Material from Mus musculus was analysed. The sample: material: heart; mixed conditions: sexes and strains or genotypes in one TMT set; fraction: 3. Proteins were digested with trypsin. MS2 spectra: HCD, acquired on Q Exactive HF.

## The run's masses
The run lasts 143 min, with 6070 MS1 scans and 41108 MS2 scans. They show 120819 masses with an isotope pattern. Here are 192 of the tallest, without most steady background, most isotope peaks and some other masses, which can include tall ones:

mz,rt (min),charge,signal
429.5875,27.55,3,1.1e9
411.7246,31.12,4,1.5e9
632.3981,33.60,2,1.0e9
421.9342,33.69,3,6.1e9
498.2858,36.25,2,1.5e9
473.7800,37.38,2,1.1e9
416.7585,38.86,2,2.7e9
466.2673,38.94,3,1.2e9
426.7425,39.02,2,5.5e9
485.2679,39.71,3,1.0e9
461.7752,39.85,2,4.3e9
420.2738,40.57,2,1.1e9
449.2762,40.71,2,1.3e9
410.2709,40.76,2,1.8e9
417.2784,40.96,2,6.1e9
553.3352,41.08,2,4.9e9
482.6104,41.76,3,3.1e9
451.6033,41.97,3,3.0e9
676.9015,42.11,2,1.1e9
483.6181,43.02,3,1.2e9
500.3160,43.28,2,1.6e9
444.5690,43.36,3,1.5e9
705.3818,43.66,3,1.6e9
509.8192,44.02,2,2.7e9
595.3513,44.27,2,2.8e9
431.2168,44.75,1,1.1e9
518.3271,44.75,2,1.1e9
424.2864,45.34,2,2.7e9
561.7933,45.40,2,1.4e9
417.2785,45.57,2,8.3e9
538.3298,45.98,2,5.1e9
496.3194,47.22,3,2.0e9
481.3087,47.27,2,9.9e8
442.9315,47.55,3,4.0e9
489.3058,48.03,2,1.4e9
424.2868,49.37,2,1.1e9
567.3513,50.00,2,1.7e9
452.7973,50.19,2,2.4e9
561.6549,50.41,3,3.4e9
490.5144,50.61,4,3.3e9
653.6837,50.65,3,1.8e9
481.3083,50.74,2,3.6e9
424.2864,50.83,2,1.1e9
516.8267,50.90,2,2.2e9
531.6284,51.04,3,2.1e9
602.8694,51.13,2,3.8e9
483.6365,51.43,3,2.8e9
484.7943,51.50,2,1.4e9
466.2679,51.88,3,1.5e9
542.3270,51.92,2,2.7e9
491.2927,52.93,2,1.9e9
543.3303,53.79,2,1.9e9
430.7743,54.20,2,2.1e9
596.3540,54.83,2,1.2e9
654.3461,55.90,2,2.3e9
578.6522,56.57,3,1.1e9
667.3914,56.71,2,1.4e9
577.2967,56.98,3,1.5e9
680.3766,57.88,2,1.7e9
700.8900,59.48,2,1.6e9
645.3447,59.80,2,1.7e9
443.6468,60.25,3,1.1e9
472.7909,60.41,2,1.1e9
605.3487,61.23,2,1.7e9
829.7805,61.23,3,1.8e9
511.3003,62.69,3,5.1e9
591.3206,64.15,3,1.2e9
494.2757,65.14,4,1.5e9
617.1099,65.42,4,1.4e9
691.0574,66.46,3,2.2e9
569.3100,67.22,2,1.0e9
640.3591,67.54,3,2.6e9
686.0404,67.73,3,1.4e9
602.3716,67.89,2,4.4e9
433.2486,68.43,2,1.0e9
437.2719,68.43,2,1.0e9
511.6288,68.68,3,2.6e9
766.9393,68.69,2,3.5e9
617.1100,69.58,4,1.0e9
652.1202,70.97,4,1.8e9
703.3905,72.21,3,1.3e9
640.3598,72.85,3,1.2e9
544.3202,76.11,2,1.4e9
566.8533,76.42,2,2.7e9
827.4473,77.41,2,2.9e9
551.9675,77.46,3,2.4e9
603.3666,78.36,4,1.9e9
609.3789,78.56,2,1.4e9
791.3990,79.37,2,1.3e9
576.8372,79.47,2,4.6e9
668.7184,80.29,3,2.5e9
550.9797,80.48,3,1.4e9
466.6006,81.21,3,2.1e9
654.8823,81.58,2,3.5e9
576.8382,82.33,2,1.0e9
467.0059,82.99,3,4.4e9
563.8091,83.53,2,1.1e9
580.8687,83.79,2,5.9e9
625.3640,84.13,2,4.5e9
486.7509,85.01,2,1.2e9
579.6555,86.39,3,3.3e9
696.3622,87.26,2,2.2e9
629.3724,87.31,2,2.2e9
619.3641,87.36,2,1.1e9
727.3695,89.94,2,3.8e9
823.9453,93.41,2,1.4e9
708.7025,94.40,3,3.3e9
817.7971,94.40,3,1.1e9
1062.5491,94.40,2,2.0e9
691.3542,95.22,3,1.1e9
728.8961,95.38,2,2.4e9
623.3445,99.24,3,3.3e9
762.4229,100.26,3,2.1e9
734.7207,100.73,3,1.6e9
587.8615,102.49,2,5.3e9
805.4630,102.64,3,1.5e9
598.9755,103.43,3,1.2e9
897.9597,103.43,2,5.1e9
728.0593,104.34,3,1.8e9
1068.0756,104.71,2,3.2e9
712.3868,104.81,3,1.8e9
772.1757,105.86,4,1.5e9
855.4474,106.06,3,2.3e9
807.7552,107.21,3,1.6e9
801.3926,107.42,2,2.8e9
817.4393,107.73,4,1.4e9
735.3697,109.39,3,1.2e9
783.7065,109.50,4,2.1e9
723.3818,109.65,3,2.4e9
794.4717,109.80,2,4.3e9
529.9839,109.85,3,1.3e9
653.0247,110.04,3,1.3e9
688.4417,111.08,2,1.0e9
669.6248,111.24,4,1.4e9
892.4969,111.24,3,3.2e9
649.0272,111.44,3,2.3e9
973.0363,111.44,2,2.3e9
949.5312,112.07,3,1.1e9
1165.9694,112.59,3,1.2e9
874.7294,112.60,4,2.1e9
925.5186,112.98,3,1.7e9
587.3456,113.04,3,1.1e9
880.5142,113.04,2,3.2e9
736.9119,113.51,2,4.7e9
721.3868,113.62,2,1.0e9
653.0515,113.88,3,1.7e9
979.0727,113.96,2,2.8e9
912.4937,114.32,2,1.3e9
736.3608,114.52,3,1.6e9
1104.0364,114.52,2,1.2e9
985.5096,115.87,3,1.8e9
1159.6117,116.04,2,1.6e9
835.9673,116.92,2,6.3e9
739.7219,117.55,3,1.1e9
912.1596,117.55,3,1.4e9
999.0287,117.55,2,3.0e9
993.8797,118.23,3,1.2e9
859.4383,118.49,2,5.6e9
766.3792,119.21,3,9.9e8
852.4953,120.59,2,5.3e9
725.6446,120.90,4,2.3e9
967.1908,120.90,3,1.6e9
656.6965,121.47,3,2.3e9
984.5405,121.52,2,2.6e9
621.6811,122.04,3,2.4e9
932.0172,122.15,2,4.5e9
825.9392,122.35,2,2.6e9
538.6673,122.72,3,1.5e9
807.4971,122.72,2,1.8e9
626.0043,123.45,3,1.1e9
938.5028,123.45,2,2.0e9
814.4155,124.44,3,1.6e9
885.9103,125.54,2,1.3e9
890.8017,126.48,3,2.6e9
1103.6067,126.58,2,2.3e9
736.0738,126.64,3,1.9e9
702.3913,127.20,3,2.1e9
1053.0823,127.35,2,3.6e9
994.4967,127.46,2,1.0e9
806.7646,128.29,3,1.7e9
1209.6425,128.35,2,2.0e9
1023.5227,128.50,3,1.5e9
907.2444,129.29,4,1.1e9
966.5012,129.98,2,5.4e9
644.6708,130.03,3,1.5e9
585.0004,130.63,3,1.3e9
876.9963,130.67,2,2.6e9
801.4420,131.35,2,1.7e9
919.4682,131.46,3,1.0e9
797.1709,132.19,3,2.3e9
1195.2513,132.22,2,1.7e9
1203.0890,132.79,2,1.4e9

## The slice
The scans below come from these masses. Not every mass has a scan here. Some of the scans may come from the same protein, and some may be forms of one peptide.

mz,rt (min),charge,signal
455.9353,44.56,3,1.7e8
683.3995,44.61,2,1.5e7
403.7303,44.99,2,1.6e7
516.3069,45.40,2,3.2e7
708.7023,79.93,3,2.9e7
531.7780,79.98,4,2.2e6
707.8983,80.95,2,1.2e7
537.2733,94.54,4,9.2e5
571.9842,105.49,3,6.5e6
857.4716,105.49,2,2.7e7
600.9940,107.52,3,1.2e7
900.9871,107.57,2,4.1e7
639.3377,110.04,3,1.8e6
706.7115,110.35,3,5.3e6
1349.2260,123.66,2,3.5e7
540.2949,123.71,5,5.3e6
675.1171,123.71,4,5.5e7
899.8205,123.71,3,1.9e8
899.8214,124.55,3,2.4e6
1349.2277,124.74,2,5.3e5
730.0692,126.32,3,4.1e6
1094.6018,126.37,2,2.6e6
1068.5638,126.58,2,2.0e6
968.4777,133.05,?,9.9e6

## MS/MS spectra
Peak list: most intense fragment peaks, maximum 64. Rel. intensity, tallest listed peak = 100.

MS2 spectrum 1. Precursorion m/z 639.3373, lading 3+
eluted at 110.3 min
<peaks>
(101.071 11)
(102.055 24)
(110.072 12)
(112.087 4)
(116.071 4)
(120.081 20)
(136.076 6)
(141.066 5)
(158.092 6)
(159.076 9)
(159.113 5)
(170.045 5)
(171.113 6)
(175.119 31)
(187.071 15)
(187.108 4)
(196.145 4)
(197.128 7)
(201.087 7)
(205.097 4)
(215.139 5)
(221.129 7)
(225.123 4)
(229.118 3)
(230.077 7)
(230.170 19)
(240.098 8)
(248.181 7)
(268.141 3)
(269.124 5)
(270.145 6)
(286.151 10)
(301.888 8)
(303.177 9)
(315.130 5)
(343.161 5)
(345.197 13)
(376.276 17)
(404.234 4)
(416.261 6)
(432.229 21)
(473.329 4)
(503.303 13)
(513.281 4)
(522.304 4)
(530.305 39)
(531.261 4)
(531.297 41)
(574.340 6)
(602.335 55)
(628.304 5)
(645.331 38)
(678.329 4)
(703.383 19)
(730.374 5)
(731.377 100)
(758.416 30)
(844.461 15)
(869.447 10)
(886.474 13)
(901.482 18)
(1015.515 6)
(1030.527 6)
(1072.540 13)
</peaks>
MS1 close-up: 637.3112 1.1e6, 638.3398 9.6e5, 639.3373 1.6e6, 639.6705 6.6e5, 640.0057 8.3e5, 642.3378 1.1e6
Peak identities: 175.119 -> y1 +R | 303.177 -> y2 +Q | 416.261 -> y3 +L | 530.305 -> y4 +N | 645.331 -> y5 +D | 758.416 -> y6 +I | 886.474 -> y7 +Q | 1015.515 -> y8 +E | 1072.540 -> y9 +G | 345.197 -> b1 +[TMT6plex]-D | 432.229 -> b2 +S | 531.297 -> b3 +V | 602.335 -> b4 +A | 731.377 -> b5 +E | 844.461 -> b6 +L | 901.482 -> b7 +G | 1030.527 -> b8 +E | 158.092 -> y1-NH3 | 286.151 -> y2-NH3 | 628.304 -> y5-NH3 | 869.447 -> y7-NH3 | 404.234 -> a2 | 503.303 -> a3 | 574.340 -> a4 | 703.383 -> a5 | 159.076 -> int. GE-CO | 159.113 -> int. SV-CO | 171.113 -> int. VA | 187.071 -> int. GE | 187.108 -> int. SV | 201.087 -> int. AE | 229.118 -> int. ID | 230.077 -> int. DN | 315.130 -> int. GEQ | 343.161 -> int. IDN | 101.071 -> immonium Q | 102.055 -> immonium E | 112.087 -> immonium R-NH3 | 230.170 -> cleaved tag
Putative peptide: [TMT6plex]-DSVAELGEQIDNLQR (prob. 0.99)
From: Myosin-6 (Myh6, Q02566) (or a close relative)

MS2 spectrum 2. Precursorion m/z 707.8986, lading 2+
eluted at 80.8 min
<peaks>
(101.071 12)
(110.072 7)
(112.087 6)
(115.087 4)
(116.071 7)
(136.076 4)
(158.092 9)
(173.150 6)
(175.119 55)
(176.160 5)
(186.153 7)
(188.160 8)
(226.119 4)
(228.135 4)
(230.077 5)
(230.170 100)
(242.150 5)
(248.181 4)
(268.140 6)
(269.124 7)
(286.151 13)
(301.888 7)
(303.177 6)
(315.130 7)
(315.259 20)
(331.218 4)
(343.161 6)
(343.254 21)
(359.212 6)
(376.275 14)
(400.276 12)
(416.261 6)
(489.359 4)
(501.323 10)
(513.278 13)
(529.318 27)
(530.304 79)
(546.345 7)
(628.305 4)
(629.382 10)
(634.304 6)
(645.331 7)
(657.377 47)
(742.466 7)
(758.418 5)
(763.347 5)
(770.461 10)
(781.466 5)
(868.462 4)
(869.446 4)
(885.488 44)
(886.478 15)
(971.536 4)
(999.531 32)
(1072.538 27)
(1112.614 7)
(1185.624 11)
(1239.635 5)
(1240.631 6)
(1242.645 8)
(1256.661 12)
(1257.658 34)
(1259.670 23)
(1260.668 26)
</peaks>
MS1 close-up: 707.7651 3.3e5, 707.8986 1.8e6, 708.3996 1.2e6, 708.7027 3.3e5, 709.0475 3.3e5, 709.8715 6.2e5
Relative to scan 1, the neutral mass is about 501.21 Da lighter. Shared peaks include scan 1's y1, y2, y3, y4, y5, y6, y7 and y9. Shifted by that mass: scan 1's b6 to 343.254 (b1 here), b7 to 400.276 (b2 here), b8 to 529.318 (b3 here).
Peak identities: 175.119 -> y1 +R | 303.177 -> y2 +Q | 416.261 -> y3 +L | 530.304 -> y4 +N | 645.331 -> y5 +D | 758.418 -> y6 +I | 886.478 -> y7 +Q | 1072.538 -> y9 +GE | 343.254 -> b1 +[TMT6plex]-L | 400.276 -> b2 +G | 529.318 -> b3 +E | 657.377 -> b4 +Q | 770.461 -> b5 +I | 885.488 -> b6 +D | 999.531 -> b7 +N | 1112.614 -> b8 +L | 158.092 -> y1-NH3 | 286.151 -> y2-NH3 | 513.278 -> y4-NH3 | 628.305 -> y5-NH3 | 869.446 -> y7-NH3 | 868.462 -> b6-NH3 | 315.259 -> a1 | 501.323 -> a3 | 629.382 -> a4 | 742.466 -> a5 | 971.536 -> a7 | 228.135 -> int. NL | 230.077 -> int. DN | 242.150 -> int. QI | 315.130 -> int. GEQ | 343.161 -> int. IDN | 101.071 -> immonium Q | 112.087 -> immonium R-NH3 | 230.170 -> cleaved tag
Putative peptide: [TMT6plex]-LGEQIDNLQR (prob. 0.99)
From: Myosin-6 (Myh6, Q02566) (or a close relative)

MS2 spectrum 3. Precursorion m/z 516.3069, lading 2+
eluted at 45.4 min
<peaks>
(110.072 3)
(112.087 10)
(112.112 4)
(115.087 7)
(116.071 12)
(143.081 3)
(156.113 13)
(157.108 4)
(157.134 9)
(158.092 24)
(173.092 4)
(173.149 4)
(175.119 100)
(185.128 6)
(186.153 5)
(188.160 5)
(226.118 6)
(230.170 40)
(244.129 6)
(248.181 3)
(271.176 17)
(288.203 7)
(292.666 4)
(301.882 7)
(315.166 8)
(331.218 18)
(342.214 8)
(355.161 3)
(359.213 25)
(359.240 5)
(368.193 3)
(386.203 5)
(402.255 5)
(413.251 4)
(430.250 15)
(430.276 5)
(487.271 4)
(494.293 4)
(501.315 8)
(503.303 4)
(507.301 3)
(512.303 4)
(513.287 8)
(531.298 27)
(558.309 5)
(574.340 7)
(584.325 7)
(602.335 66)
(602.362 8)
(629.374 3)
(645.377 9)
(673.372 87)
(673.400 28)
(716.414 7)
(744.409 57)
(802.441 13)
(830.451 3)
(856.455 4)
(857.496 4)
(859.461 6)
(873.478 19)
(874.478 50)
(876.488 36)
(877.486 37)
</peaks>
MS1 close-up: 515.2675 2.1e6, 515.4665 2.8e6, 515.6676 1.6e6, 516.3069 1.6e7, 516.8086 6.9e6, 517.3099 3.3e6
Peak identities: 175.119 -> y1 +R | 288.203 -> y2 +L | 359.240 -> y3 +A | 430.276 -> y4 +A | 501.315 -> y5 +A | 602.362 -> y6 +T | 673.400 -> y7 +A | 359.213 -> b1 +[TMT6plex]-E | 430.250 -> b2 +A | 531.298 -> b3 +T | 602.335 -> b4 +A | 673.372 -> b5 +A | 744.409 -> b6 +A | 857.496 -> b7 +L | 157.108 -> y1-H2O | 158.092 -> y1-NH3 | 271.176 -> y2-NH3 | 342.214 -> y3-NH3 | 413.251 -> y4-NH3 | 513.287 -> b3-H2O | 584.325 -> b4-H2O | 331.218 -> a1 | 402.255 -> a2 | 503.303 -> a3 | 574.340 -> a4 | 645.377 -> a5 | 716.414 -> a6 | 507.301 -> precursor-H2O++ | 115.087 -> int. AA-CO | 143.081 -> int. AA | 157.134 -> int. AL-CO | 173.092 -> int. AT | 185.128 -> int. AL | 226.118 -> int. ATA-H2O | 244.129 -> int. ATA | 315.166 -> int. ATAA | 112.087 -> immonium R-NH3 | 230.170 -> cleaved tag
Putative peptide: [TMT6plex]-EATAAALR (prob. 0.99)
From: Myosin-6 (Myh6, Q02566) (or a close relative)

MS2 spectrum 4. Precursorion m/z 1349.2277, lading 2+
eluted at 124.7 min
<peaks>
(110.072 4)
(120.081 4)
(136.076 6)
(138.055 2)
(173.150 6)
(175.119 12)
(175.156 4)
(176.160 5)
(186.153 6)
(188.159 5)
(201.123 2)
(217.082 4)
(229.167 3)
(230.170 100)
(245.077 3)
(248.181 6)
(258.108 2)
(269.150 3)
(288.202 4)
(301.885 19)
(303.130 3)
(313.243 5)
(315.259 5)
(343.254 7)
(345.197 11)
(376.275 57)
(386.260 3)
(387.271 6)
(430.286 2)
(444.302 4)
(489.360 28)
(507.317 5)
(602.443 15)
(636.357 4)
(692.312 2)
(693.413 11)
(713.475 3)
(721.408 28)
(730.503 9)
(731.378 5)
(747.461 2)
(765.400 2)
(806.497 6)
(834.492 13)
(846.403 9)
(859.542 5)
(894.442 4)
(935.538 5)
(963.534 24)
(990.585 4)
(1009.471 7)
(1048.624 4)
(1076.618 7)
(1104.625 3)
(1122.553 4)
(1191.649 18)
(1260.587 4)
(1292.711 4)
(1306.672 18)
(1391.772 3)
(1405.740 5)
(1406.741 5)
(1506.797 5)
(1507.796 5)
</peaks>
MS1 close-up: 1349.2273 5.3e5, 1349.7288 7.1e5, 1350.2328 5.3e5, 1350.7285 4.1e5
Peak identities: 376.275 -> y1 +K[TMT6plex] | 489.360 -> y2 +I | 602.443 -> y3 +I | 730.503 -> y4 +Q | 859.542 -> y5 +E | 990.585 -> y6 +M | 1104.625 -> y7 +N | 1292.711 -> y9 +TS | 1391.772 -> y10 +V | 217.082 -> b2 +SE | 721.408 -> b4 +FK[TMT6plex] | 834.492 -> b5 +L | 963.534 -> b6 +E | 1076.618 -> b7 +L | 1191.649 -> b8 +D | 1306.672 -> b9 +D | 1405.740 -> b10 +V | 1506.797 -> b11 +T | 713.475 -> y4-NH3 | 693.413 -> a4 | 806.497 -> a5 | 935.538 -> a6 | 1048.624 -> a7 | 201.123 -> int. VT | 258.108 -> int. EQ | 303.130 -> int. TSN | 747.461 -> int. EFK[TMT6plex]L | 120.081 -> immonium F | 230.170 -> cleaved tag | 1406.741 -> b10 isotope | 1507.796 -> b11 isotope
Putative peptide: SEFK[TMT6plex]LELDDVTSNMEQIIK[TMT6plex] (prob. 0.99)
From: Myosin-6 (Myh6, Q02566) (or a close relative)

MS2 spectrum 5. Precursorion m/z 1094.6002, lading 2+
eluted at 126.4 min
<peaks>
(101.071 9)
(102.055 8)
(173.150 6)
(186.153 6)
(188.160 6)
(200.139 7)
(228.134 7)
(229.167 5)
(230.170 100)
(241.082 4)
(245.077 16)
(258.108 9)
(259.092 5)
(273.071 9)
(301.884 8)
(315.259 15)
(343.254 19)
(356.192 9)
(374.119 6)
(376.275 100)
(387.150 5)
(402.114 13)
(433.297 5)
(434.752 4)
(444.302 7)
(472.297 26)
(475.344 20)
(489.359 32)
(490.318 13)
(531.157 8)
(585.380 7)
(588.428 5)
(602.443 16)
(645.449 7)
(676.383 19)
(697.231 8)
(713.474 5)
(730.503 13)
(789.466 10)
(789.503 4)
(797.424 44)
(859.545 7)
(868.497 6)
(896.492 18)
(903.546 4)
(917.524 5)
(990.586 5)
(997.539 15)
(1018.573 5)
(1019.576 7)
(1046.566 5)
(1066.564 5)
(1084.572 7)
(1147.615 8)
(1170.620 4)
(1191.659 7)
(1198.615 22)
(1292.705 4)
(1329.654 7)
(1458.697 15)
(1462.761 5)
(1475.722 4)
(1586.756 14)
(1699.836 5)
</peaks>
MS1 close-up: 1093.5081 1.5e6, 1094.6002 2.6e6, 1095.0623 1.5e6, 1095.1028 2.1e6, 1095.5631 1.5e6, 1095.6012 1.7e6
Peak identities: 376.275 -> y1 +K[TMT6plex] | 489.359 -> y2 +I | 602.443 -> y3 +I | 730.503 -> y4 +Q | 859.545 -> y5 +E | 990.586 -> y6 +M | 1191.659 -> y8 +SN | 1292.705 -> y9 +T | 343.254 -> b1 +[TMT6plex]-L | 472.297 -> b2 +E | 585.380 -> b3 +L | 797.424 -> b5 +D[Dehydrated]D | 896.492 -> b6 +V | 997.539 -> b7 +T | 1084.572 -> b8 +S | 1198.615 -> b9 +N | 1329.654 -> b10 +M | 1458.697 -> b11 +E | 1586.756 -> b12 +Q | 1699.836 -> b13 +I | 713.474 -> y4-NH3 | 1066.564 -> b8-H2O | 315.259 -> a1 | 444.302 -> a2 | 868.497 -> a6 | 1170.620 -> a9 | 258.108 -> int. EQ | 101.071 -> immonium Q | 102.055 -> immonium E | 230.170 -> cleaved tag
Putative peptide: [TMT6plex]-LELD[Dehydrated]DVTSNMEQIIK[TMT6plex] (prob. 0.45) or [TMT6plex]-LELDD[Dehydrated]VTSNMEQIIK[TMT6plex] (prob. 0.45)
From: Myosin-6 (Myh6, Q02566) (or a close relative)

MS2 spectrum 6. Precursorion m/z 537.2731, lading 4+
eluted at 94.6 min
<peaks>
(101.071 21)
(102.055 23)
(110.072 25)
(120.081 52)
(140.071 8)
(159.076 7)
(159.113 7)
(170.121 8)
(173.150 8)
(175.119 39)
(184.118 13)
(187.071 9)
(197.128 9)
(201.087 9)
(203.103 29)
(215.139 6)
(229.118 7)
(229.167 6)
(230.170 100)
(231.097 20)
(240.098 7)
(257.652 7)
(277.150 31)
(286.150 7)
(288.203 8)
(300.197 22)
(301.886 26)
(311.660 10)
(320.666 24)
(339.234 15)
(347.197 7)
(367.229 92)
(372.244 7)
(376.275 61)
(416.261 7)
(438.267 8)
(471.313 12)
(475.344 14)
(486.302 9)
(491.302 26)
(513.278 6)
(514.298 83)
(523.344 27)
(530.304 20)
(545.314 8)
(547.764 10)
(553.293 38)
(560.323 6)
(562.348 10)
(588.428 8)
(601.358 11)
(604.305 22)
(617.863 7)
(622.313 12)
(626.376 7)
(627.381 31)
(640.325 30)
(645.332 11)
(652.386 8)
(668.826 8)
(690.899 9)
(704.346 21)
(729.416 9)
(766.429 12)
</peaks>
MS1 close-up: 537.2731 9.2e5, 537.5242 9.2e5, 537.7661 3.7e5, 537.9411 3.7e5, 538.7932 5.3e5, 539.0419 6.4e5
Against scan 1, this peptide measures about 230.07 Da heavier. The peaks in common include scan 1's y1, y3, y4 and y5.
Peak identities: 175.119 -> y1 +R | 416.261 -> y3 +LQ | 530.304 -> y4 +N | 645.332 -> y5 +D | 547.764 -> y9++ | 604.305 -> y10++ +L | 668.826 -> y11++ +E | 704.346 -> y12++ +A | 367.229 -> b1 +[TMT6plex]-H | 184.118 -> b1++ | 438.267 -> b2 +A | 553.293 -> b3 +D | 277.150 -> b3++ | 640.325 -> b4 +S | 320.666 -> b4++ | 286.150 -> y2-NH3 | 513.278 -> y4-NH3 | 622.313 -> b4-H2O | 311.660 -> b4-H2O++ | 339.234 -> a1 | 101.071 -> immonium Q | 102.055 -> immonium E | 110.072 -> immonium H | 230.170 -> cleaved tag
Putative peptide: [TMT6plex]-HADSVAELGEQIDNLQR, carrying a sodium ion in place of a proton (+21.982 Da) at an undetermined site (prob. 0.90)
From: Myosin-6 (Myh6, Q02566) (or a close relative)

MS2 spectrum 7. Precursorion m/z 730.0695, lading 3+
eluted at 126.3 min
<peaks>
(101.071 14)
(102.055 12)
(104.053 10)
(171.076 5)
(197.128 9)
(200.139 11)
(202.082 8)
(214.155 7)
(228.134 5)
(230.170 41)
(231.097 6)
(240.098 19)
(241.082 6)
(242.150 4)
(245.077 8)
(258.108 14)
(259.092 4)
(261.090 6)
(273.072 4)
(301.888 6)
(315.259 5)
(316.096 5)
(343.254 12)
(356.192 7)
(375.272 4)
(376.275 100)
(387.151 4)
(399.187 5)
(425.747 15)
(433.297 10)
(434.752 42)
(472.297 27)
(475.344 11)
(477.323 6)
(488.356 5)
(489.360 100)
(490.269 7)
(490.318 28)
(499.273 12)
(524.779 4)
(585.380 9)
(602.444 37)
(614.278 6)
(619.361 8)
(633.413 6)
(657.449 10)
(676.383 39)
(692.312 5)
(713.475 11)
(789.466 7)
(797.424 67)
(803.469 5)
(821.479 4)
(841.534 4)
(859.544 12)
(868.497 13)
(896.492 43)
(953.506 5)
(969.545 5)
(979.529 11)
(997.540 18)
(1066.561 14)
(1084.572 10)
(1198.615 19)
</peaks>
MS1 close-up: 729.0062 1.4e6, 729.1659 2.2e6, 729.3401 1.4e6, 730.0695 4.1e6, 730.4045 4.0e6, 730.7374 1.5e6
Peak identities: 376.275 -> y1 +K[TMT6plex] | 489.360 -> y2 +I | 602.444 -> y3 +I | 859.544 -> y5 +EQ | 343.254 -> b1 +[TMT6plex]-L | 472.297 -> b2 +E | 585.380 -> b3 +L | 797.424 -> b5 +D[Dehydrated]D | 896.492 -> b6 +V | 997.540 -> b7 +T | 1084.572 -> b8 +S | 1198.615 -> b9 +N | 713.475 -> y4-NH3 | 841.534 -> y5-H2O | 979.529 -> b7-H2O | 1066.561 -> b8-H2O | 315.259 -> a1 | 868.497 -> a6 | 969.545 -> a7 | 202.082 -> int. SN | 214.155 -> int. QI-CO | 240.098 -> int. EQ-H2O | 242.150 -> int. QI | 258.108 -> int. EQ | 261.090 -> int. ME | 101.071 -> immonium Q | 102.055 -> immonium E | 104.053 -> immonium M | 230.170 -> cleaved tag
Putative peptide: [TMT6plex]-LELD[Dehydrated]DVTSNMEQIIK[TMT6plex] (prob. 0.45) or [TMT6plex]-LELDD[Dehydrated]VTSNMEQIIK[TMT6plex] (prob. 0.45)
From: Myosin-6 (Myh6, Q02566) (or a close relative)

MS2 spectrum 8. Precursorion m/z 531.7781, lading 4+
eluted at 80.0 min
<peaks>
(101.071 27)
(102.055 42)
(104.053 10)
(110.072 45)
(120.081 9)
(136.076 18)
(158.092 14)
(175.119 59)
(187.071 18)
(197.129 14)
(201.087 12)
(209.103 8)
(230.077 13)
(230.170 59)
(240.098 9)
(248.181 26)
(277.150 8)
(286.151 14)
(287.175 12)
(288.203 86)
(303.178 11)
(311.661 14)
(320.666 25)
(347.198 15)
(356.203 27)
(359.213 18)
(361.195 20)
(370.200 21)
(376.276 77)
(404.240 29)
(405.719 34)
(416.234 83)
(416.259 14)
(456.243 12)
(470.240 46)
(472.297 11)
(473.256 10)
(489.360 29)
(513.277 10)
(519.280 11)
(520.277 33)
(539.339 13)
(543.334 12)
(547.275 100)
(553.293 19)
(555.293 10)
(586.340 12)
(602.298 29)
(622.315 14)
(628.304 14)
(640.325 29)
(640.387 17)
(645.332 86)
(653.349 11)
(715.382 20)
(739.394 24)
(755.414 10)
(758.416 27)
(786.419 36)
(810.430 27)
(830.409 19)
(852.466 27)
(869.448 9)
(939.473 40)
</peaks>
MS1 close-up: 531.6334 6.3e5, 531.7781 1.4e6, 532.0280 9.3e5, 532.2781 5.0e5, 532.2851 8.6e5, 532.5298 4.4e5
Compared with scan 6, the neutral mass is about 21.98 Da lighter. Recurring here: that scan's b3, b3++, b4, b4++, y1, y3 and y5.
Peak identities: 175.119 -> y1 +R | 303.178 -> y2 +Q | 416.259 -> y3 +L | 645.332 -> y5 +DN | 758.416 -> y6 +I | 553.293 -> b3 +[TMT6plex]-HAD | 277.150 -> b3++ | 640.325 -> b4 +S | 320.666 -> b4++ | 739.394 -> b5 +V | 370.200 -> b5++ | 810.430 -> b6 +A | 405.719 -> b6++ | 939.473 -> b7 +E | 470.240 -> b7++ | 555.293 -> b9++ +LG | 158.092 -> y1-NH3 | 286.151 -> y2-NH3 | 513.277 -> y4-NH3 | 628.304 -> y5-NH3 | 869.448 -> y7-NH3 | 622.315 -> b4-H2O | 311.661 -> b4-H2O++ | 361.195 -> b5-H2O++ | 187.071 -> int. AD | 201.087 -> int. AE | 230.077 -> int. DN | 456.243 -> int. IDNL | 101.071 -> immonium Q | 102.055 -> immonium E | 110.072 -> immonium H | 230.170 -> cleaved tag
Putative peptide: [TMT6plex]-HADSVAELGEQIDNLQR (prob. 0.99)
From: Myosin-6 (Myh6, Q02566) (or a close relative)

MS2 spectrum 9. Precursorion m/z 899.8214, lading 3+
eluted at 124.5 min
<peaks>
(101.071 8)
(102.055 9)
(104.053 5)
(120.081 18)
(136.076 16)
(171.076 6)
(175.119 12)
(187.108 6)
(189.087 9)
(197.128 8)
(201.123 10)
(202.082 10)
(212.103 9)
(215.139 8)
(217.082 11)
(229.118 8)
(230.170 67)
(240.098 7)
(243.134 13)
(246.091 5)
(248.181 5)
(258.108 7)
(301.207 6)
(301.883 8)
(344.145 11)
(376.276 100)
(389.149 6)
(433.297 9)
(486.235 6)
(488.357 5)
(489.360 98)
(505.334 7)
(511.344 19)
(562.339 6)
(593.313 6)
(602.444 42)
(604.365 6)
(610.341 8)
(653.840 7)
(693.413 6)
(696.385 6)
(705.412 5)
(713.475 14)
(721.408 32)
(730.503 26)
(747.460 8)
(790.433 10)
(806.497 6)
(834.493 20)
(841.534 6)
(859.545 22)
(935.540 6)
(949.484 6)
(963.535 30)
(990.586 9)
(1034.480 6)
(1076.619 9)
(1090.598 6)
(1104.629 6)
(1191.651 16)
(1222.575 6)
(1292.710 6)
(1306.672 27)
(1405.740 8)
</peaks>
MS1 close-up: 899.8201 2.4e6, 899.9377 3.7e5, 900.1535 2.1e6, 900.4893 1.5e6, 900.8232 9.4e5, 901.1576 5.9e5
The same neutral mass as scan 4, at another charge and at about the same time. Shared peaks include scan 4's y1, y2, y3, y4, y5, y6, y7 and y9.
Peak identities: 376.276 -> y1 +K[TMT6plex] | 489.360 -> y2 +I | 602.444 -> y3 +I | 730.503 -> y4 +Q | 859.545 -> y5 +E | 990.586 -> y6 +M | 1104.629 -> y7 +N | 1292.710 -> y9 +TS | 217.082 -> b2 +SE | 721.408 -> b4 +FK[TMT6plex] | 834.493 -> b5 +L | 963.535 -> b6 +E | 1076.619 -> b7 +L | 1191.651 -> b8 +D | 1306.672 -> b9 +D | 653.840 -> b9++ | 1405.740 -> b10 +V | 713.475 -> y4-NH3 | 841.534 -> y5-H2O | 189.087 -> a2 | 693.413 -> a4 | 806.497 -> a5 | 935.540 -> a6 | 201.123 -> int. VT | 202.082 -> int. SN | 215.139 -> int. LE-CO | 229.118 -> int. LD | 240.098 -> int. EQ-H2O | 243.134 -> int. LE | 246.091 -> int. NM | 258.108 -> int. EQ | 344.145 -> int. LDD | 389.149 -> int. MEQ | 505.334 -> int. FK[TMT6plex] | 747.460 -> int. EFK[TMT6plex]L | 101.071 -> immonium Q | 102.055 -> immonium E | 104.053 -> immonium M | 120.081 -> immonium F | 230.170 -> cleaved tag
Putative peptide: SEFK[TMT6plex]LELDDVTSNMEQIIK[TMT6plex] (prob. 0.99)
From: Myosin-6 (Myh6, Q02566) (or a close relative)

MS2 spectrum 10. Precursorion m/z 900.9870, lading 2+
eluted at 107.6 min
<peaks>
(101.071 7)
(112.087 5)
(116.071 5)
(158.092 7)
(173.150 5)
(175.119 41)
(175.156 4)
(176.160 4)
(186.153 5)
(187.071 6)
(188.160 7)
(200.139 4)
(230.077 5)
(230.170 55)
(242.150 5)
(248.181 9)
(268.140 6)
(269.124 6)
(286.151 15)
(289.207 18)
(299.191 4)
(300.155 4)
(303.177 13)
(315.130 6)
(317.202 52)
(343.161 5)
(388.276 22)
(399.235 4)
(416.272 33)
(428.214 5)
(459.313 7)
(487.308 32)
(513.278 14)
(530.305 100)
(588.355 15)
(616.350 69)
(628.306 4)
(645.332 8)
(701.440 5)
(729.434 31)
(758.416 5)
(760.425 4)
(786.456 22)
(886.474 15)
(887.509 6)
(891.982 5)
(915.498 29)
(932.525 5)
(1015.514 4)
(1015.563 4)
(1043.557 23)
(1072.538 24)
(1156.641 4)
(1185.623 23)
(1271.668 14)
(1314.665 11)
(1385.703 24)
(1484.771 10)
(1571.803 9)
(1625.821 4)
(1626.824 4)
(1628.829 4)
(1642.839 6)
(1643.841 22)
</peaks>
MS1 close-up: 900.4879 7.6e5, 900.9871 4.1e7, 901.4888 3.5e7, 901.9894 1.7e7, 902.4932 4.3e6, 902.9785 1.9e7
Relative to scan 1, this peptide measures about 115.03 Da lighter. The peaks in common include scan 1's y1, y2, y4, y5, y6, y7, y8 and y9. Shifted by that mass: scan 1's b2 to 317.202 (b1 here), b3 to 416.272 (b2 here), b4 to 487.308 (b3 here), b5 to 616.350 (b4 here), b6 to 729.434 (b5 here).
Peak identities: 175.119 -> y1 +R | 303.177 -> y2 +Q | 530.305 -> y4 +NL | 645.332 -> y5 +D | 758.416 -> y6 +I | 886.474 -> y7 +Q | 1015.514 -> y8 +E | 1072.538 -> y9 +G | 1185.623 -> y10 +L | 1314.665 -> y11 +E | 1484.771 -> y13 +VA | 317.202 -> b1 +[TMT6plex]-S | 416.272 -> b2 +V | 487.308 -> b3 +A | 616.350 -> b4 +E | 729.434 -> b5 +L | 786.456 -> b6 +G | 915.498 -> b7 +E | 1043.557 -> b8 +Q | 1156.641 -> b9 +I | 1271.668 -> b10 +D | 1385.703 -> b11 +N | 158.092 -> y1-NH3 | 286.151 -> y2-NH3 | 399.235 -> y3-NH3 | 513.278 -> y4-NH3 | 628.306 -> y5-NH3 | 289.207 -> a1 | 388.276 -> a2 | 459.313 -> a3 | 588.355 -> a4 | 701.440 -> a5 | 887.509 -> a7 | 1015.563 -> a8 | 891.982 -> precursor-H2O++ | 187.071 -> int. GE | 230.077 -> int. DN | 242.150 -> int. QI | 300.155 -> int. VAE | 315.130 -> int. GEQ | 343.161 -> int. IDN | 428.214 -> int. LGEQ | 101.071 -> immonium Q | 112.087 -> immonium R-NH3 | 230.170 -> cleaved tag
Putative peptide: [TMT6plex]-SVAELGEQIDNLQR (prob. 0.99)
From: Myosin-6 (Myh6, Q02566) (or a close relative)

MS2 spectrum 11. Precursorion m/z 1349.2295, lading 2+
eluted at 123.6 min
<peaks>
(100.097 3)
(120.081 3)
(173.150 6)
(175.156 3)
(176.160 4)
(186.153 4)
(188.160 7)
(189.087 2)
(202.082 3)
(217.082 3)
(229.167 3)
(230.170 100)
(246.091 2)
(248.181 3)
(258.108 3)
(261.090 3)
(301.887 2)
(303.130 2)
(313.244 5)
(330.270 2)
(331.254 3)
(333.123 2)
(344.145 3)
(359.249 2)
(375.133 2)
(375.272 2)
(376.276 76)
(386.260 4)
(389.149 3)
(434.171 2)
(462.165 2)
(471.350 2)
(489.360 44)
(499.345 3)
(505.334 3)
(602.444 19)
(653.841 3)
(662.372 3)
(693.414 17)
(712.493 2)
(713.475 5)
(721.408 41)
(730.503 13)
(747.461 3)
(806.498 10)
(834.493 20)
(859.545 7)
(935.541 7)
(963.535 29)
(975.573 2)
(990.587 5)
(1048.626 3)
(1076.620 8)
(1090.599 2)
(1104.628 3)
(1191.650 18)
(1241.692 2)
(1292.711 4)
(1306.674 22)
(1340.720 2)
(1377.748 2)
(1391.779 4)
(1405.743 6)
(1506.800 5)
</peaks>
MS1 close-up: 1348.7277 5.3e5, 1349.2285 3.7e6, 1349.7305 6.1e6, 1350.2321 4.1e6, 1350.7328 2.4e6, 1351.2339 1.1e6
Same neutral mass as scan 9, at another charge. Shared peaks include that scan's y1, y2, y3, y4, y5, y6, y7 and y9.
Peak identities: 376.276 -> y1 +K[TMT6plex] | 489.360 -> y2 +I | 602.444 -> y3 +I | 730.503 -> y4 +Q | 859.545 -> y5 +E | 990.587 -> y6 +M | 1104.628 -> y7 +N | 1292.711 -> y9 +TS | 1391.779 -> y10 +V | 217.082 -> b2 +SE | 721.408 -> b4 +FK[TMT6plex] | 834.493 -> b5 +L | 963.535 -> b6 +E | 1076.620 -> b7 +L | 1191.650 -> b8 +D | 1306.674 -> b9 +D | 653.841 -> b9++ | 1405.743 -> b10 +V | 1506.800 -> b11 +T | 359.249 -> y1-NH3 | 471.350 -> y2-H2O | 712.493 -> y4-H2O | 713.475 -> y4-NH3 | 189.087 -> a2 | 693.414 -> a4 | 806.498 -> a5 | 935.541 -> a6 | 1048.626 -> a7 | 1377.748 -> a10 | 1340.720 -> precursor-NH3++ | 202.082 -> int. SN | 246.091 -> int. NM | 258.108 -> int. EQ | 261.090 -> int. ME | 303.130 -> int. TSN | 333.123 -> int. SNM | 344.145 -> int. LDD | 375.133 -> int. NME | 389.149 -> int. MEQ | 434.171 -> int. TSNM | 462.165 -> int. SNME | 505.334 -> int. FK[TMT6plex] | 747.461 -> int. EFK[TMT6plex]L | 120.081 -> immonium F | 230.170 -> cleaved tag
Putative peptide: SEFK[TMT6plex]LELDDVTSNMEQIIK[TMT6plex] (prob. 0.99)
From: Myosin-6 (Myh6, Q02566) (or a close relative)

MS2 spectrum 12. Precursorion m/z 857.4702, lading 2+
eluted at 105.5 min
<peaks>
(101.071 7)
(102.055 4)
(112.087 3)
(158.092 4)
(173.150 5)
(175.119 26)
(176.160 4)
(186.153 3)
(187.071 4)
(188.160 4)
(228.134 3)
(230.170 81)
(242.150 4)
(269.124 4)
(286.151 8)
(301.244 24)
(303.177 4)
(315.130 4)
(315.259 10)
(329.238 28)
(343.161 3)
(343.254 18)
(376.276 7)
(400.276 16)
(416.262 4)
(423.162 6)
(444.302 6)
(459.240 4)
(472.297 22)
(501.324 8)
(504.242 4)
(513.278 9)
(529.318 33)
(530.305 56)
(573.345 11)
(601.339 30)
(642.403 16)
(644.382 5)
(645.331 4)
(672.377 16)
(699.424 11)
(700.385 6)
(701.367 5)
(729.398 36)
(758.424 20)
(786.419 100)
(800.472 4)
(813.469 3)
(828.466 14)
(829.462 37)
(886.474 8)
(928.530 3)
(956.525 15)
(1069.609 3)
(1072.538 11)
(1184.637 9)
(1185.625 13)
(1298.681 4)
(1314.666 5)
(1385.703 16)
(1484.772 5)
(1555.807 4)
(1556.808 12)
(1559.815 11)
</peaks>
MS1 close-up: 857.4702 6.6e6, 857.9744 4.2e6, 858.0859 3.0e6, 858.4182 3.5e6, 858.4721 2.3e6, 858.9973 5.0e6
Against scan 10, this peptide measures about 87.03 Da lighter. The peaks in common include scan 10's y1, y2, y4, y5, y7, y9, y10 and y11. Shifted by that mass: scan 10's b2 to 329.238 (b1 here), b3 to 400.276 (b2 here), b4 to 529.318 (b3 here), b5 to 642.403 (b4 here), b6 to 699.424 (b5 here).
Peak identities: 175.119 -> y1 +R | 303.177 -> y2 +Q | 416.262 -> y3 +L | 530.305 -> y4 +N | 645.331 -> y5 +D | 886.474 -> y7 +QI | 1072.538 -> y9 +GE | 1185.625 -> y10 +L | 1314.666 -> y11 +E | 1385.703 -> y12 +A | 329.238 -> b1 +[TMT6plex]-V | 400.276 -> b2 +A | 529.318 -> b3 +E | 642.403 -> b4 +L | 699.424 -> b5 +G | 828.466 -> b6 +E | 956.525 -> b7 +Q | 1069.609 -> b8 +I | 1184.637 -> b9 +D | 1298.681 -> b10 +N | 158.092 -> y1-NH3 | 286.151 -> y2-NH3 | 513.278 -> y4-NH3 | 301.244 -> a1 | 501.324 -> a3 | 800.472 -> a6 | 928.530 -> a7 | 187.071 -> int. GE | 228.134 -> int. NL | 242.150 -> int. QI | 315.130 -> int. GEQ | 343.161 -> int. IDN | 101.071 -> immonium Q | 102.055 -> immonium E | 112.087 -> immonium R-NH3 | 230.170 -> cleaved tag
Putative peptide: [TMT6plex]-VAELGEQIDNLQR (prob. 0.99)
From: Myosin-6 (Myh6, Q02566) (or a close relative)

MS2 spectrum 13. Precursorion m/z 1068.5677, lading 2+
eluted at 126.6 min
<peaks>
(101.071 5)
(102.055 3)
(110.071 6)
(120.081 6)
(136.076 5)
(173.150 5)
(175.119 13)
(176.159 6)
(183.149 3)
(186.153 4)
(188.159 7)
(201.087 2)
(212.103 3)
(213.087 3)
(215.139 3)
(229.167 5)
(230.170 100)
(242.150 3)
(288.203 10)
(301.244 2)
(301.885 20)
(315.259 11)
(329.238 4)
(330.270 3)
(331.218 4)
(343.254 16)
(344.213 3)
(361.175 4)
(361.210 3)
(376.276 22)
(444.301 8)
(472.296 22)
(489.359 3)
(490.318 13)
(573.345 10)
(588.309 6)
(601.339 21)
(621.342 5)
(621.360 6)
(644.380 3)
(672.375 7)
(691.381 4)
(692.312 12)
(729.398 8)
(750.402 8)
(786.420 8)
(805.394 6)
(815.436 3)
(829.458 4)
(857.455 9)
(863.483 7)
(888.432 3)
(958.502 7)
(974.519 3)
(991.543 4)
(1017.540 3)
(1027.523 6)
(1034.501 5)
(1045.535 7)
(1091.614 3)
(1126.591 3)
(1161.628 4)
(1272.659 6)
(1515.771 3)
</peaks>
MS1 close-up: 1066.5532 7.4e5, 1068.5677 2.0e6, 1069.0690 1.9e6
Peak identities: 376.276 -> y1 +K[TMT6plex] | 490.318 -> y2 +N | 621.360 -> y3 +M | 750.402 -> y4 +E | 863.483 -> y5 +I | 343.254 -> b1 +[TMT6plex]-L | 472.296 -> b2 +E | 601.339 -> b3 +E | 672.375 -> b4 +A | 729.398 -> b5 +G | 786.420 -> b6 +G | 857.455 -> b7 +A | 958.502 -> b8 +T | 1045.535 -> b9 +S | 1515.771 -> b13 | 974.519 -> y6-H2O | 888.432 -> y15-H2O++ | 1027.523 -> b9-H2O | 1126.591 -> b10-H2O | 315.259 -> a1 | 444.301 -> a2 | 573.345 -> a3 | 644.380 -> a4 | 829.458 -> a7 | 1017.540 -> a9 | 201.087 -> int. EA | 102.055 -> immonium E | 230.170 -> cleaved tag
Putative peptide: [TMT6plex]-LEEAGGATSVQ[Deamidated]IEMNK[TMT6plex] (prob. 0.50) or [TMT6plex]-LEEAGGATSVQIEMNK[TMT6plex] isolated at M+1 (prob. 0.40)
From: Myosin-6 (Myh6, Q02566) (or a close relative)

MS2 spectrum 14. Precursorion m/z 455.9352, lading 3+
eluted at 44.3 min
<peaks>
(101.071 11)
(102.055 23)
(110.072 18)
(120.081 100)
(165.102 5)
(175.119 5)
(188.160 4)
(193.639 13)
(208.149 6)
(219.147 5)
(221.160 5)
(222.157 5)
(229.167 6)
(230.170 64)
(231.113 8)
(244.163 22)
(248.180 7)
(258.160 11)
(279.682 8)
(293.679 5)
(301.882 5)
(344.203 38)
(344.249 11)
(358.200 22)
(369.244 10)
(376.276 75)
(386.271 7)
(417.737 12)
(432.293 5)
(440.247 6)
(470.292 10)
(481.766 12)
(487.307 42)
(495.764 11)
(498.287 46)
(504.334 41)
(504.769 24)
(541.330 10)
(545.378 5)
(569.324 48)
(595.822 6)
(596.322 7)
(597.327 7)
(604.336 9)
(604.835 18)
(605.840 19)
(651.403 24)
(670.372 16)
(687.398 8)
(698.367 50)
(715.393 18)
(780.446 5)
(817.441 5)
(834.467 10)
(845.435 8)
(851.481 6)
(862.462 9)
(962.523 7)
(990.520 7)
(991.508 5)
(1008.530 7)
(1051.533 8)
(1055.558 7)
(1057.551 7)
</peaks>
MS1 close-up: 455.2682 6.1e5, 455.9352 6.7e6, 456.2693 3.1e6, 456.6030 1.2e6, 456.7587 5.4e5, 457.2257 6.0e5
Peak identities: 376.276 -> y1 +K[TMT6plex] | 504.334 -> y2 +Q | 651.403 -> y3 +F | 780.446 -> y4 +E | 851.481 -> y5 +A | 386.271 -> b1 +[TMT6plex]-R | 193.639 -> b1++ | 258.160 -> b2++ +E | 293.679 -> b3++ +A | 715.393 -> b4 +E | 358.200 -> b4++ | 862.462 -> b5 +F | 990.520 -> b6 +Q | 495.764 -> b6++ | 487.307 -> y2-NH3 | 962.523 -> y6-H2O | 498.287 -> b2-NH3 | 569.324 -> b3-NH3 | 698.367 -> b4-NH3 | 845.435 -> b5-NH3 | 687.398 -> a4 | 834.467 -> a5 | 101.071 -> immonium Q | 102.055 -> immonium E | 120.081 -> immonium F | 230.170 -> cleaved tag
Putative peptide: [TMT6plex]-REAEFQK[TMT6plex] (prob. 0.99)
From: Myosin-6 (Myh6, Q02566) (or a close relative)

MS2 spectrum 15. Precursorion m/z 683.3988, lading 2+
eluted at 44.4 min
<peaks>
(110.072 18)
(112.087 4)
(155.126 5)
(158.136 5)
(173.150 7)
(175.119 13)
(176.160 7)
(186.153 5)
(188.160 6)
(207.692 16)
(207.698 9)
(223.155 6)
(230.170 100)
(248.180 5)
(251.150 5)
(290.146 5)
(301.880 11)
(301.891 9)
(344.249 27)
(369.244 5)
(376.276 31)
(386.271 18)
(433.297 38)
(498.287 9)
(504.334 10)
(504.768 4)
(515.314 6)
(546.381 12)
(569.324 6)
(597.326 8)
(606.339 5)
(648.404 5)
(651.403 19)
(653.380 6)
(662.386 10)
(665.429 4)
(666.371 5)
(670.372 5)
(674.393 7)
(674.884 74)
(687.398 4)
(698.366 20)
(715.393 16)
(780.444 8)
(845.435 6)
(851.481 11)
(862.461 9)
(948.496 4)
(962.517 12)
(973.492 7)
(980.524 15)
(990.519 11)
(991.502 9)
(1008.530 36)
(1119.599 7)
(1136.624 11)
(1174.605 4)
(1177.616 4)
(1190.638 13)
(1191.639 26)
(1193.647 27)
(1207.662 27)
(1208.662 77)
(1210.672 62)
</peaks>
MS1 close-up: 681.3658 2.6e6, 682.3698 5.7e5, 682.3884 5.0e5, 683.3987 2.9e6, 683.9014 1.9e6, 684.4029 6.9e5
Same neutral mass as scan 14, in a different charge state and at about the same time. Shared peaks include that scan's b4, b5, b6, y1, y2, y3, y4 and y5.
Peak identities: 376.276 -> y1 +K[TMT6plex] | 504.334 -> y2 +Q | 651.403 -> y3 +F | 780.444 -> y4 +E | 851.481 -> y5 +A | 980.524 -> y6 +E | 386.271 -> b1 +[TMT6plex]-R | 515.314 -> b2 +E | 715.393 -> b4 +AE | 862.461 -> b5 +F | 990.519 -> b6 +Q | 962.517 -> y6-H2O | 498.287 -> b2-NH3 | 569.324 -> b3-NH3 | 698.366 -> b4-NH3 | 845.435 -> b5-NH3 | 973.492 -> b6-NH3 | 687.398 -> a4 | 674.393 -> precursor-H2O++ | 674.884 -> precursor-NH3++ | 112.087 -> immonium R-NH3 | 230.170 -> cleaved tag
Putative peptide: [TMT6plex]-REAEFQK[TMT6plex] (prob. 0.99)
From: Myosin-6 (Myh6, Q02566) (or a close relative)

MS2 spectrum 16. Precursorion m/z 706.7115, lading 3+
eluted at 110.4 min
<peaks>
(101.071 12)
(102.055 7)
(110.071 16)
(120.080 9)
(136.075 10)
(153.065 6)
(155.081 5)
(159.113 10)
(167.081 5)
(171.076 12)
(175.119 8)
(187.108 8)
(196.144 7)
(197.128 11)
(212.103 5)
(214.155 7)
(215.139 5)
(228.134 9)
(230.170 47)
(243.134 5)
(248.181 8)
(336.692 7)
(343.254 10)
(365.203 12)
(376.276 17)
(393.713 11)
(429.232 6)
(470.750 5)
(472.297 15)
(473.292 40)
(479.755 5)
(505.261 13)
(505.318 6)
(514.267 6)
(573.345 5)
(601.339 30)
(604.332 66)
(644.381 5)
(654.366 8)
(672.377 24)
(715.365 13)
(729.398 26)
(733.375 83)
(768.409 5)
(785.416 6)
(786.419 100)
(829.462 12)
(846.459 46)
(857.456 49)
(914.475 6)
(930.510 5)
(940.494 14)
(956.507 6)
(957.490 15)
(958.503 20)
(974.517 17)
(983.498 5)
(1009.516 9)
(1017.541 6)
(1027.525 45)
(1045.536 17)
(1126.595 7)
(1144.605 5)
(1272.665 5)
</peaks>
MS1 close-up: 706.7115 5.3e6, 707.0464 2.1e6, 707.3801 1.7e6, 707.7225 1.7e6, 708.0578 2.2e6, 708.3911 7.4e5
Peak identities: 376.276 -> y1 +K[TMT6plex] | 473.292 -> y2 +N[Ammonia-loss] | 604.332 -> y3 +M | 733.375 -> y4 +E | 846.459 -> y5 +I | 974.517 -> y6 +Q | 343.254 -> b1 +[TMT6plex]-L | 472.297 -> b2 +E | 601.339 -> b3 +E | 672.377 -> b4 +A | 729.398 -> b5 +G | 786.419 -> b6 +G | 857.456 -> b7 +A | 958.503 -> b8 +T | 1045.536 -> b9 +S | 1144.605 -> b10 +V | 1272.665 -> b11 +Q | 715.365 -> y4-H2O | 956.507 -> y6-H2O | 957.490 -> y6-NH3 | 654.366 -> b4-H2O | 768.409 -> b6-H2O | 940.494 -> b8-H2O | 1027.525 -> b9-H2O | 1126.595 -> b10-H2O | 573.345 -> a3 | 644.381 -> a4 | 829.462 -> a7 | 930.510 -> a8 | 1017.541 -> a9 | 159.113 -> int. SV-CO | 187.108 -> int. SV | 215.139 -> int. IE-CO | 228.134 -> int. VQ | 243.134 -> int. IE | 101.071 -> immonium Q | 102.055 -> immonium E | 230.170 -> cleaved tag
Putative peptide: [TMT6plex]-LEEAGGATSVQIEMN[Ammonia-loss]K[TMT6plex] (prob. 0.75)
From: Myosin-6 (Myh6, Q02566) (or a close relative), if the peptide is right

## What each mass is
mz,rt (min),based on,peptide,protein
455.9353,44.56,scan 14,[TMT6plex]-REAEFQK[TMT6plex],Myh6 (or a close relative)
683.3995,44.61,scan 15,[TMT6plex]-REAEFQK[TMT6plex],Myh6 (or a close relative)
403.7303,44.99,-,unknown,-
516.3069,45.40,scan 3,[TMT6plex]-EATAAALR,Myh6 (or a close relative)
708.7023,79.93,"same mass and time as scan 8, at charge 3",[TMT6plex]-HADSVAELGEQIDNLQR,Myh6 (or a close relative)
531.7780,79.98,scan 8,[TMT6plex]-HADSVAELGEQIDNLQR,Myh6 (or a close relative)
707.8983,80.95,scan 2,[TMT6plex]-LGEQIDNLQR,Myh6 (or a close relative)
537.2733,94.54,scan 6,[TMT6plex]-HADSVAELGEQIDNLQR with a sodium ion in place of a proton (+21.982 Da) (unlocalised),Myh6 (or a close relative)
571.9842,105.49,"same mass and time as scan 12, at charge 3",[TMT6plex]-VAELGEQIDNLQR,Myh6 (or a close relative)
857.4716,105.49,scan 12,[TMT6plex]-VAELGEQIDNLQR,Myh6 (or a close relative)
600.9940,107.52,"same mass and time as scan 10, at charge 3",[TMT6plex]-SVAELGEQIDNLQR,Myh6 (or a close relative)
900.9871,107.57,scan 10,[TMT6plex]-SVAELGEQIDNLQR,Myh6 (or a close relative)
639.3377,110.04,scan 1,[TMT6plex]-DSVAELGEQIDNLQR,Myh6 (or a close relative)
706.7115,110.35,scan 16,[TMT6plex]-LEEAGGATSVQIEMN[Ammonia-loss]K[TMT6plex] (uncertain),"Myh6 (or a close relative), if the peptide is right"
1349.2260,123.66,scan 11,SEFK[TMT6plex]LELDDVTSNMEQIIK[TMT6plex],Myh6 (or a close relative)
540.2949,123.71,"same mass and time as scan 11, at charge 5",SEFK[TMT6plex]LELDDVTSNMEQIIK[TMT6plex],Myh6 (or a close relative)
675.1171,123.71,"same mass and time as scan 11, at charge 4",SEFK[TMT6plex]LELDDVTSNMEQIIK[TMT6plex],Myh6 (or a close relative)
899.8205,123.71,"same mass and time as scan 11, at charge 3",SEFK[TMT6plex]LELDDVTSNMEQIIK[TMT6plex],Myh6 (or a close relative)
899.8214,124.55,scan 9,SEFK[TMT6plex]LELDDVTSNMEQIIK[TMT6plex],Myh6 (or a close relative)
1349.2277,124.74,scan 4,SEFK[TMT6plex]LELDDVTSNMEQIIK[TMT6plex],Myh6 (or a close relative)
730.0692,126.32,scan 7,[TMT6plex]-LELD[Dehydrated]DVTSNMEQIIK[TMT6plex] (site uncertain),Myh6 (or a close relative)
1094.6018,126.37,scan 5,[TMT6plex]-LELD[Dehydrated]DVTSNMEQIIK[TMT6plex] (site uncertain),Myh6 (or a close relative)
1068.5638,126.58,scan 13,[TMT6plex]-LEEAGGATSVQ[Deamidated]IEMNK[TMT6plex] (uncertain),Myh6 (or a close relative)
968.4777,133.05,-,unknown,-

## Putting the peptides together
- Scans 1, 2, 3, 4, 5, 6, 7, 8, 9, 10, 11, 12, 13, 14 and 15: 10 peptides of Myosin-6 (Myh6, Q02566). These scans cover residues 1152-1167, 1169-1175, 1188-1195, 1198-1214 and 1224-1242 of its 1938 residues. Each could also come from a close relative. Scan 16 may belong here too.